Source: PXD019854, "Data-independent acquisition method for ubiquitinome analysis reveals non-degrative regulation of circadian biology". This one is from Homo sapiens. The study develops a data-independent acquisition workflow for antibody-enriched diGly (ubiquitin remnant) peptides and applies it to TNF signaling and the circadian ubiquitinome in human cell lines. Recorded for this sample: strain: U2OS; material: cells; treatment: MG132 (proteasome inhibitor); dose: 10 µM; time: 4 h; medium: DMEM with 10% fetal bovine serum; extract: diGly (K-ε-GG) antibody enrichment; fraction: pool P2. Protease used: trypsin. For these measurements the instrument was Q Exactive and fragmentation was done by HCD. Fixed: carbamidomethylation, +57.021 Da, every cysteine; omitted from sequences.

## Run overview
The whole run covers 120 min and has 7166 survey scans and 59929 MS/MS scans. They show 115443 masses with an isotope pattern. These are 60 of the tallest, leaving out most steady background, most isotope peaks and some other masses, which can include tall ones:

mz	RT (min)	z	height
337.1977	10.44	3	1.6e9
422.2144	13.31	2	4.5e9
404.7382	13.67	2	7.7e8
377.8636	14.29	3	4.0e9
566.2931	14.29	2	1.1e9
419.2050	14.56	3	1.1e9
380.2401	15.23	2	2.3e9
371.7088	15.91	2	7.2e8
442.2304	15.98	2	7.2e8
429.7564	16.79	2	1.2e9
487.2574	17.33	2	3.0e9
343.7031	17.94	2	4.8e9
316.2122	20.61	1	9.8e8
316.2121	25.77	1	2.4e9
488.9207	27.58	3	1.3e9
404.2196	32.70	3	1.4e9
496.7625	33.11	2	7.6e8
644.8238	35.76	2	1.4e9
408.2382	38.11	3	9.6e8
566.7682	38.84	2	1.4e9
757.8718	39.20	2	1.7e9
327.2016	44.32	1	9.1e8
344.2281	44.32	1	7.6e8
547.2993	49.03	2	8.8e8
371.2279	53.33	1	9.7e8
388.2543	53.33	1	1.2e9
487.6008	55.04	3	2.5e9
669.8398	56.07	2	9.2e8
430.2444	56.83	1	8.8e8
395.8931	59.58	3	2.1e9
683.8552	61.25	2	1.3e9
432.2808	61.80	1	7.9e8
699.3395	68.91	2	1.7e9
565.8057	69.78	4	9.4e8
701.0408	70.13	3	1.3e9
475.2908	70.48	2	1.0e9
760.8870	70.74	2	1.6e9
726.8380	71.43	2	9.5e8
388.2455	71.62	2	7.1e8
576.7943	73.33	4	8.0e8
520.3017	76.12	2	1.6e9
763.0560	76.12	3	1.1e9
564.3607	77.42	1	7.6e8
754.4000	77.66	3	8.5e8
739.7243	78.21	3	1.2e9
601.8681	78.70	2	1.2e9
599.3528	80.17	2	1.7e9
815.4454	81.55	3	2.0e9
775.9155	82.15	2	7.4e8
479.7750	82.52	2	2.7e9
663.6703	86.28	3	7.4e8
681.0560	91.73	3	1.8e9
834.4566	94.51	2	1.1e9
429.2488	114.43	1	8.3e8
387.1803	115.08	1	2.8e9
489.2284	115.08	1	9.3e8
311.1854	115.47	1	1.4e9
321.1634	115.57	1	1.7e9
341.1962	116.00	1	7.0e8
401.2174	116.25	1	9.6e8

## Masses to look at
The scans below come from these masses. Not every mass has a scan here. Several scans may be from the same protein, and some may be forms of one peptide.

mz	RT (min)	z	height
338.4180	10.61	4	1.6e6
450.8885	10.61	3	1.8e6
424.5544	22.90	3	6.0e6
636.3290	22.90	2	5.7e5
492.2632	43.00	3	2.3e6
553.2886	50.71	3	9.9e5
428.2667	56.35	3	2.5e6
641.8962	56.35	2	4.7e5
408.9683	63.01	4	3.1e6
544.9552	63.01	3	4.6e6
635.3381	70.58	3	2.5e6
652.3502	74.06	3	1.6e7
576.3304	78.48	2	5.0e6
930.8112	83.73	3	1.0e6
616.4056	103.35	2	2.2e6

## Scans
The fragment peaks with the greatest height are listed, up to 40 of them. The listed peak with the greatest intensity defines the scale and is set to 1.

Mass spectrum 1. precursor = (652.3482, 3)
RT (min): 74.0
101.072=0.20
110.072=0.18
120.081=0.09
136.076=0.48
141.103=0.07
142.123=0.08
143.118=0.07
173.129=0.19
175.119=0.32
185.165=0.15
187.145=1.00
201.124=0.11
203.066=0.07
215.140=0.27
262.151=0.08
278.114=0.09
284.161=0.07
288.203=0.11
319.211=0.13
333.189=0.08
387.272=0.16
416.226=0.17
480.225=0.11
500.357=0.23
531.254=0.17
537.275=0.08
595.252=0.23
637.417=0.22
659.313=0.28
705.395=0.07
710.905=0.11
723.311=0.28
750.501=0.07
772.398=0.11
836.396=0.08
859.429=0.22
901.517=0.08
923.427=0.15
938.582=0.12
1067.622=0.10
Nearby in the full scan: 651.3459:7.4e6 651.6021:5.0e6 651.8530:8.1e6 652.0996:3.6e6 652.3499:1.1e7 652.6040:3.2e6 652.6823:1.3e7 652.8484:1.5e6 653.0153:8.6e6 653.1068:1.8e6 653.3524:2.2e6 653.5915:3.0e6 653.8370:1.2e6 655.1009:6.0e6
Annotated peaks: 175.12 y1 +R, 262.15 y2 +S, 333.19 y3 +A, 480.23 y4 +M(ox), 595.25 y5 +D, 723.31 y6 +Q, 836.40 y7 +L, 923.43 y8 +S, 215.14 b2 +LT, 705.40 b5 +K(gg)TF, 416.23 y4-CH4SO, 531.25 y5-CH4SO, 659.31 y6-CH4SO, 772.40 y7-CH4SO, 859.43 y8-CH4SO, 901.52 b7-H2O, 187.15 a2, 173.13 int LS-CO, 201.12 int LS, 101.07 immonium Q, 120.08 immonium F
Hits:
- LTK(gg)TFLTLSLQDM(ox)ASR [99%]
From: COP9 signalosome complex subunit 3 (COPS3, Q9UNS2)

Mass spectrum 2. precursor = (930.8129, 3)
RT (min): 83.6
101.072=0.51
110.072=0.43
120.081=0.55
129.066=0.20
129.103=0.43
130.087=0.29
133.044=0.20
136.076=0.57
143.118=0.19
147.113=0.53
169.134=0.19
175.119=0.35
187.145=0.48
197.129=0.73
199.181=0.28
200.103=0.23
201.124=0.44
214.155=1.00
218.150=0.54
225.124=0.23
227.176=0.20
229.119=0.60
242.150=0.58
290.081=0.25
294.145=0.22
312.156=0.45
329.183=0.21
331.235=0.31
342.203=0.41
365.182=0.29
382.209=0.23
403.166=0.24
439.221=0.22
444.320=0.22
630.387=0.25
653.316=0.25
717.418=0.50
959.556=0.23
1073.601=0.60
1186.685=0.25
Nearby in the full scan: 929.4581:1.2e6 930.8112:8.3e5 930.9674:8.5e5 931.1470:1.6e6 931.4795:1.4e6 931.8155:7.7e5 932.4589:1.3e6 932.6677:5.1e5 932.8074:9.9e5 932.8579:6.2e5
Annotated peaks: 147.11 y1 +K, 218.15 y2 +A, 331.24 y3 +L, 444.32 y4 +L, 630.39 y6 +GE, 717.42 y7 +S, 959.56 y8 +K(gg), 1073.60 y9 +N, 1186.69 y10 +I, 242.15 b2 +QL, 329.18 b3 +S, 129.10 y1-H2O, 130.09 y1-NH3, 201.12 y2-NH3, 225.12 b2-NH3, 312.16 b3-NH3, 382.21 b4-H2O, 101.07 a1, 214.16 a2, 199.18 int LI-CO, 200.10 int AQ, 227.18 int LI, 290.08 int CE, 403.17 int LCE, 133.04 immonium C(cam)
Hits:
- QLSAQGQM(ox)TQLCELINK(gg)SGELLAK [90%]
From: COP9 signalosome complex subunit 3 (COPS3, Q9UNS2)

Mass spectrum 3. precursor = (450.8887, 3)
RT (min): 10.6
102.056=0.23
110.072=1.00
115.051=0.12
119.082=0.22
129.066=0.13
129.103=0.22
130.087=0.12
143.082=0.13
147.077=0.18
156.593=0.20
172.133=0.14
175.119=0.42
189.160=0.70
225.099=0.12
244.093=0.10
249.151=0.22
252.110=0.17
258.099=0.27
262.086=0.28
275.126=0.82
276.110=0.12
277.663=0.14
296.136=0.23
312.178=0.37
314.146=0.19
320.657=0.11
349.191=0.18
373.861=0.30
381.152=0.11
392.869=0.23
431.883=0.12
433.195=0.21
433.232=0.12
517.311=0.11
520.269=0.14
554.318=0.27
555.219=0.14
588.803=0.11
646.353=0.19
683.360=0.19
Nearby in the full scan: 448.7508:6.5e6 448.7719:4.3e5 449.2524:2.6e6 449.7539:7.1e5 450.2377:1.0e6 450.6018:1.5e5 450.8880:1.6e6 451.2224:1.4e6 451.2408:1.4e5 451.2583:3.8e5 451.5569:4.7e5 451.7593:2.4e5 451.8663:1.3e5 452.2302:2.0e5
Annotated peaks: 175.12 y1 +R, 312.18 y2 +H, 156.59 y2^2+, 554.32 y3 +K(gg), 277.66 y3^2+, 683.36 y4 +E, 520.27 y7^2+ +NEL, 588.80 y8^2+ +H, 392.87 y8^3+, 555.22 b5, 147.08 a2, 381.15 int HNE, 102.06 immonium E, 110.07 immonium H
Hits:
- SSHNELEK(gg)HR [99%]
From: Max dimerization protein 4 (MXD4, Q14582)

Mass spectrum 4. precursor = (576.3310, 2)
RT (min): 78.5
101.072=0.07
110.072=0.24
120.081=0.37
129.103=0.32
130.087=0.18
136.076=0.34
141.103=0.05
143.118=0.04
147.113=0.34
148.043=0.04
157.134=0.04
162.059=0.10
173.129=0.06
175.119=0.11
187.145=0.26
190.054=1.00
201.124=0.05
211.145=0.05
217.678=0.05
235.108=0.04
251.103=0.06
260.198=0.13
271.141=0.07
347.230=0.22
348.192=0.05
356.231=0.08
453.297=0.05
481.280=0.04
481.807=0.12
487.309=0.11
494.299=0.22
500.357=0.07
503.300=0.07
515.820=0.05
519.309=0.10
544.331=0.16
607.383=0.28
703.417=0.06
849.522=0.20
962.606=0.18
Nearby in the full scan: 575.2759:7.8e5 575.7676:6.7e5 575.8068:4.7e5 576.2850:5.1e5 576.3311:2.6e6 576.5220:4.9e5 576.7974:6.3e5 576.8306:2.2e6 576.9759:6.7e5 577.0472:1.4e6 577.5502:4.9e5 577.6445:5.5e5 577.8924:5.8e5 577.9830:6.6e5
Annotated peaks: 147.11 y1 +K, 260.20 y2 +L, 347.23 y3 +S, 494.30 y4 +F, 607.38 y5 +L, 849.52 y6 +K(gg), 962.61 y7 +I, 481.81 y7^2+, 190.05 b1 +(ac)-M(ox), 129.10 y1-H2O, 130.09 y1-NH3, 481.28 b3-CH4SO, 162.06 a1, 544.33 p-CH4SO^2+, 173.13 int SL-CO, 201.12 int SL, 235.11 int FS, 348.19 int LFS, 356.23 int IK(gg), 503.30 int K(gg)LF, 120.08 immonium F
Hits:
- (ac)-M(ox)IK(gg)LFSLK [99%]
From: NEDD8-conjugating enzyme Ubc12 (UBE2M, P61081)

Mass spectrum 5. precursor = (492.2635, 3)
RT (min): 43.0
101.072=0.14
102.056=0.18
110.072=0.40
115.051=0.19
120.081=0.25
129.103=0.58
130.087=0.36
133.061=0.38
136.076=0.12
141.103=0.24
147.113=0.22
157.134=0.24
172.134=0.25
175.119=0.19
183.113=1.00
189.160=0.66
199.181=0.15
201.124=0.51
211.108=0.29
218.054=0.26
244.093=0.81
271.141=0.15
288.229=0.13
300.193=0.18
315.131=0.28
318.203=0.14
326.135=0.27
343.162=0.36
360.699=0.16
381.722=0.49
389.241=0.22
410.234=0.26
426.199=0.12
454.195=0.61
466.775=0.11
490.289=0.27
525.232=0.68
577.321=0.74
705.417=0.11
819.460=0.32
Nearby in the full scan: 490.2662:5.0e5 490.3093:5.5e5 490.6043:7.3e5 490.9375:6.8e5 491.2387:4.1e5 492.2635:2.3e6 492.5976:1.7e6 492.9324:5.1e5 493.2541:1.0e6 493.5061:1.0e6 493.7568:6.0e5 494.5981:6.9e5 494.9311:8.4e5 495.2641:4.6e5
Annotated peaks: 147.11 y1 +K, 819.46 y6, 410.23 y6^2+, 466.78 y7^2+ +I, 244.09 b2 +EN, 343.16 b3 +V, 129.10 y1-H2O, 130.09 y1-NH3, 326.14 b3-NH3, 454.20 b4-H2O, 525.23 b5-H2O, 102.06 a1, 101.07 immonium Q
Hits:
- ENVEAIERMKQK [70%]
From: Coiled-coil domain-containing protein 38 (CCDC38, Q502W7), if the peptide is right

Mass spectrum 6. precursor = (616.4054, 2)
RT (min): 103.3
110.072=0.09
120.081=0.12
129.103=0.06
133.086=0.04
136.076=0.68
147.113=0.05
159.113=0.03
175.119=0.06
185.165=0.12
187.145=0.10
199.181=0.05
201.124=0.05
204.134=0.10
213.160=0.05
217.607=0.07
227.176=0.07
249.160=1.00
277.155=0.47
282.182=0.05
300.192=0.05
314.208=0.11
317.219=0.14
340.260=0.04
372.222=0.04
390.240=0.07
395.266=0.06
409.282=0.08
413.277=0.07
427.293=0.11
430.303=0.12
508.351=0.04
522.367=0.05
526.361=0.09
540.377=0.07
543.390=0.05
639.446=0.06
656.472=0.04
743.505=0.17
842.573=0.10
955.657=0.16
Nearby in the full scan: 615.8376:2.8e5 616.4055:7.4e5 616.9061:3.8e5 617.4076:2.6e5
Annotated peaks: 147.11 y1 +K, 204.13 y2 +G, 317.22 y3 +L, 430.30 y4 +L, 543.39 y5 +I, 656.47 y6 +L, 743.51 y7 +S, 842.57 y8 +V, 955.66 y9 +L, 277.16 b2 +YI, 390.24 b3 +L, 129.10 y1-H2O, 300.19 y3-NH3, 413.28 y4-NH3, 526.36 y5-NH3, 639.45 y6-NH3, 249.16 a2, 185.17 int LV-CO, 199.18 int IL-CO, 201.12 int SL, 213.16 int LV, 227.18 int IL, 314.21 int SLI, 340.26 int LIL, 427.29 int SLIL, 136.08 immonium Y
Hits:
- YILVSLILLGK [99%]
From: COP9 signalosome complex subunit 3 (COPS3, Q9UNS2)

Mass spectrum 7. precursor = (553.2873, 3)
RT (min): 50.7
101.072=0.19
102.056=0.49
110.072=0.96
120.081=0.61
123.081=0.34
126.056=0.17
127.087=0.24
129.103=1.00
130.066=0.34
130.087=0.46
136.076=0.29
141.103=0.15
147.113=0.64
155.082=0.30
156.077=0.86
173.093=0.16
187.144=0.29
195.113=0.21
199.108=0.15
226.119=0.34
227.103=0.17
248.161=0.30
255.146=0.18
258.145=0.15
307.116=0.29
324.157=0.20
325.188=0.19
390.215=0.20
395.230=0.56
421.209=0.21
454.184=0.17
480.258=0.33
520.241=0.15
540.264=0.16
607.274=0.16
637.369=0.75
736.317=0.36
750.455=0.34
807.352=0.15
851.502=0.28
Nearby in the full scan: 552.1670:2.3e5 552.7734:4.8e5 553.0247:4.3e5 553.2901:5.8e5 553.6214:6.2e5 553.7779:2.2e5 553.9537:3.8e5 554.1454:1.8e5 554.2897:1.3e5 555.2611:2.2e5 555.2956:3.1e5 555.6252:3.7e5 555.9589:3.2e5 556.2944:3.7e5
Annotated peaks: 147.11 y1 +K, 248.16 y2 +T, 395.23 y3 +F, 637.37 y4 +K(gg), 750.46 y5 +L, 851.50 y6 +T, 258.15 b2 +KE, 520.24 b4 +DF, 607.27 b5 +S, 736.32 b6 +E, 807.35 b7 +A, 129.10 y1-H2O, 130.09 y1-NH3, 102.06 immonium E, 120.08 immonium F
Hits:
- KEDFSEATLK(gg)FTK [99%]
From: Quinone oxidoreductase PIG3 (TP53I3, Q53FA7)

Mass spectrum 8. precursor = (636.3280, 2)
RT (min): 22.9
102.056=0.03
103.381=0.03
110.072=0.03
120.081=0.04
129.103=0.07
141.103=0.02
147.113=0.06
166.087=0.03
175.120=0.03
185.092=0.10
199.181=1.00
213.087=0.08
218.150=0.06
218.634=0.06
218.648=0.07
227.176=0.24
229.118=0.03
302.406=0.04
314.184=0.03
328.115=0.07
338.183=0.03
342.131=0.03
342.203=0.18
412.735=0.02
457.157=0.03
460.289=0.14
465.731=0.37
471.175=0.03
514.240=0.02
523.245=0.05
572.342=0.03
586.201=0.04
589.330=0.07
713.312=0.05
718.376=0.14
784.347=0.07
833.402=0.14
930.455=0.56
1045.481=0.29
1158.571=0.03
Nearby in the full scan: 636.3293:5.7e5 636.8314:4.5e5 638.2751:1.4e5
Annotated peaks: 147.11 y1 +K, 218.15 y2 +A, 460.29 y3 +K(gg), 589.33 y4 +E, 718.38 y5 +E, 833.40 y6 +D, 930.46 y7 +P, 465.73 y7^2+, 1045.48 y8 +D, 523.25 y8^2+, 1158.57 y9 +I, 227.18 b2 +II, 342.20 b3 +D, 129.10 y1-H2O, 514.24 y8-H2O^2+, 199.18 a2, 185.09 int DP-CO, 213.09 int DP, 229.12 int ID, 314.18 int K(gg)A, 328.12 int DPD, 342.13 int PDE, 457.16 int DPDE, 471.18 int PDEE, 713.31 int PDEEK(gg), 784.35 int PDEEK(gg)A, 102.06 immonium E
Hits:
- IIDPDEEK(gg)AK [99%]
From: RING-type E3 ubiquitin-protein ligase PPIL2 (PPIL2, Q13356)

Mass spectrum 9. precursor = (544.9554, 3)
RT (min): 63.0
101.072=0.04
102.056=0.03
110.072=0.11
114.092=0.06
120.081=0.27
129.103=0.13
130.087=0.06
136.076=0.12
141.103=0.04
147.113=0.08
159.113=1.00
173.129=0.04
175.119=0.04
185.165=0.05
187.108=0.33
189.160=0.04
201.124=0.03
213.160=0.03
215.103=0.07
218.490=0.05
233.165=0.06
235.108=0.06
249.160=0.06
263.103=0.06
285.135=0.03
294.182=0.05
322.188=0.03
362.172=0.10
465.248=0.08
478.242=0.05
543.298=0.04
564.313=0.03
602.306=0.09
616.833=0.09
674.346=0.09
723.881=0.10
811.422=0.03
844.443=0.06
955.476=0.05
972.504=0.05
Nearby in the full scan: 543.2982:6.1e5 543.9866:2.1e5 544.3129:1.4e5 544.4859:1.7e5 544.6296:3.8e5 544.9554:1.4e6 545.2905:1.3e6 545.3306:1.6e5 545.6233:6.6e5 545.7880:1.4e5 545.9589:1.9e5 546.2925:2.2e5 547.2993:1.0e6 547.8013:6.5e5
Annotated peaks: 147.11 y1 +K, 294.18 y2 +F, 465.25 y4 +GN, 602.31 y5 +H, 844.44 y6 +K(gg), 972.50 y7 +Q, 543.30 y8^2+ +I, 616.83 y9^2+ +F, 674.35 y10^2+ +D, 723.88 y11^2+ +V, 187.11 b2 +SV, 129.10 y1-H2O, 130.09 y1-NH3, 955.48 y7-NH3, 478.24 y7-NH3^2+, 159.11 a2, 215.10 int VD, 235.11 int DF-CO, 263.10 int DF, 362.17 int VDF, 101.07 immonium Q, 110.07 immonium H, 120.08 immonium F
Hits:
- SVVDFIQK(gg)HGNFK [99%]
From: Carboxypeptidase A4 (CPA4, Q9UI42)

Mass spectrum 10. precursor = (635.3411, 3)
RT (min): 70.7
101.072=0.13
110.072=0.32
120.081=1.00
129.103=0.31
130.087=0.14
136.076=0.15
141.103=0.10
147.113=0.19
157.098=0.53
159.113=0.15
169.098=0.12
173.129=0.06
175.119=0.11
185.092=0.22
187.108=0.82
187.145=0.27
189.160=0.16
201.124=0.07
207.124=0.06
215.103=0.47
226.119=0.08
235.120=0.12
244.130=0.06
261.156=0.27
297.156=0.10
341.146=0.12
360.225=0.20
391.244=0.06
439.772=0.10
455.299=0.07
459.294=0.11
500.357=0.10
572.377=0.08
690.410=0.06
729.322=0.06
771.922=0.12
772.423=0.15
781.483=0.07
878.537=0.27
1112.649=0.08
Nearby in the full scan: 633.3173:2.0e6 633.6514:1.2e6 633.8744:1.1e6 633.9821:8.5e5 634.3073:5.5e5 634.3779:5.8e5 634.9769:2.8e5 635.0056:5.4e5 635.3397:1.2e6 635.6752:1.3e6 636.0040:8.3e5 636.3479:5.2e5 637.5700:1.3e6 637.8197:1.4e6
Annotated peaks: 147.11 y1 +K, 261.16 y2 +N, 360.23 y3 +V, 459.29 y4 +V, 572.38 y5 +L, 771.92 y13^2+, 215.10 b2 +DV, 129.10 y1-H2O, 130.09 y1-NH3, 244.13 y2-NH3, 187.11 a2, 141.10 int PA-CO, 157.10 int GV, 169.10 int PA, 297.16 int PAQ, 455.30 int VK(gg)L, 101.07 immonium Q, 120.08 immonium F, 772.42 y13^2+ 13C
Hits:
- DVFPAQM(ox)EGVK(gg)LVVNK [90%]
From: Mitochondrial import receptor subunit TOM40B (TOMM40L, Q969M1)

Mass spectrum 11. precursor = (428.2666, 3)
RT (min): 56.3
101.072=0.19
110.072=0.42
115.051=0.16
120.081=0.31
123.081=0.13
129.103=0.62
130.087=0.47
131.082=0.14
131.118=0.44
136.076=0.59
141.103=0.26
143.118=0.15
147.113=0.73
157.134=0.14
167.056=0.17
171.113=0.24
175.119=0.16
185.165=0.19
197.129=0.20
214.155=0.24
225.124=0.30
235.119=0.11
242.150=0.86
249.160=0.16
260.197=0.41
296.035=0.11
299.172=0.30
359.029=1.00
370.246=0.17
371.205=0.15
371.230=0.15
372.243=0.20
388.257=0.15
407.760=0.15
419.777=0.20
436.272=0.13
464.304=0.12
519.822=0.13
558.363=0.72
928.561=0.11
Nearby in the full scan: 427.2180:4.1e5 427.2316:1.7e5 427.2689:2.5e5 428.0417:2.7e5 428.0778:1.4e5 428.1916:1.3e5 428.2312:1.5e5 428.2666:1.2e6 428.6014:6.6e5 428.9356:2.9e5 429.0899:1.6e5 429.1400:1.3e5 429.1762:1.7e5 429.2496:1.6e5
Annotated peaks: 147.11 y1 +K, 260.20 y2 +I, 388.26 y3 +Q, 558.36 y5 +GI, 436.27 y7^2+ +AK(gg), 928.56 y8 +G, 242.15 b2 +IQ, 129.10 y1-H2O, 130.09 y1-NH3, 370.25 y3-H2O, 371.23 y3-NH3, 225.12 b2-NH3, 214.16 a2, 299.17 int QLG, 371.21 int GAK(gg), 101.07 immonium Q
Hits:
- IQLGAK(gg)GIQIK [99%]
From: tRNA (guanine(26)-N(2))-dimethyltransferase (TRMT1, Q9NXH9)

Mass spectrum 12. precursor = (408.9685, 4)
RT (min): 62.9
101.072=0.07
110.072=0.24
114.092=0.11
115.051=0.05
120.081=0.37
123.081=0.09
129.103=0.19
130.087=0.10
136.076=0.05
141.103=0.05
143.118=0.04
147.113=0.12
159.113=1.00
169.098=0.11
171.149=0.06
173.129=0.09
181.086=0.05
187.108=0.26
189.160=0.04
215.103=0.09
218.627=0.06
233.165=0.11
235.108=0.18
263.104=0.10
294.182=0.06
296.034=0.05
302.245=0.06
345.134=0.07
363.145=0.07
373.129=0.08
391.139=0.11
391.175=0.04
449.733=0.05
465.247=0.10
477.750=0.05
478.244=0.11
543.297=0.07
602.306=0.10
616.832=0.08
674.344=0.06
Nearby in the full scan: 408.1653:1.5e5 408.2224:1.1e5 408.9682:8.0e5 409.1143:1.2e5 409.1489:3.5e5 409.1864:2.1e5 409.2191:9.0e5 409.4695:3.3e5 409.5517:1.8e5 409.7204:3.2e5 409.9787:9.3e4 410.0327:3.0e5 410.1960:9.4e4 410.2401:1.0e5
Same neutral mass as scan 9, in a different charge state and at about the same time. Shared peaks include that scan's b2, y1, y2, y4, y5, y8^2+, y9^2+ and y10^2+.
Annotated peaks: 147.11 y1 +K, 294.18 y2 +F, 465.25 y4 +GN, 602.31 y5 +H, 543.30 y8^2+ +IQK(gg), 616.83 y9^2+ +F, 674.34 y10^2+ +D, 187.11 b2 +SV, 129.10 y1-H2O, 130.09 y1-NH3, 478.24 y7-NH3^2+, 169.10 b2-H2O, 159.11 a2, 215.10 int VD, 235.11 int DF-CO, 263.10 int DF, 101.07 immonium Q, 110.07 immonium H, 120.08 immonium F
Hits:
- SVVDFIQK(gg)HGNFK [99%]
From: Carboxypeptidase A4 (CPA4, Q9UI42)

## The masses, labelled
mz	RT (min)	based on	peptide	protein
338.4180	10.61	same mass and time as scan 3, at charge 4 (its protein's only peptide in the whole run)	SSHNELEK(gg)HR	MXD4 (rests on one peptide)
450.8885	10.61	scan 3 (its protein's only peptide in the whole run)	SSHNELEK(gg)HR	MXD4 (rests on one peptide)
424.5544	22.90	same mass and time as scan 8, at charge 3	IIDPDEEK(gg)AK	PPIL2
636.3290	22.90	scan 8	IIDPDEEK(gg)AK	PPIL2
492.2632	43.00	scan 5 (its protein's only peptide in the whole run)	ENVEAIERMKQK (uncertain)	CCDC38, if the peptide is right (rests on one peptide)
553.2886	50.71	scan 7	KEDFSEATLK(gg)FTK	TP53I3
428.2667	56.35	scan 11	IQLGAK(gg)GIQIK	TRMT1
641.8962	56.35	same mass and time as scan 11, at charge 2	IQLGAK(gg)GIQIK	TRMT1
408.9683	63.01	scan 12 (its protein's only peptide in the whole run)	SVVDFIQK(gg)HGNFK	CPA4 (rests on one peptide)
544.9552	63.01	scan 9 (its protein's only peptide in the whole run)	SVVDFIQK(gg)HGNFK	CPA4 (rests on one peptide)
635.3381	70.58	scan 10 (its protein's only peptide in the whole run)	DVFPAQM(ox)EGVK(gg)LVVNK	TOMM40L (rests on one peptide)
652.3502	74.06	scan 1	LTK(gg)TFLTLSLQDM(ox)ASR	COPS3
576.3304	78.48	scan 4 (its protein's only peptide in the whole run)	(ac)-M(ox)IK(gg)LFSLK	UBE2M (rests on one peptide)
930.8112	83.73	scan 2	QLSAQGQM(ox)TQLCELINK(gg)SGELLAK	COPS3
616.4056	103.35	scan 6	YILVSLILLGK	COPS3

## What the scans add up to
- Scans 1, 2 and 6: 3 peptides of COP9 signalosome complex subunit 3 (COPS3, Q9UNS2). These scans cover residues 14-37, 227-237 and 310-325 of its 423 residues.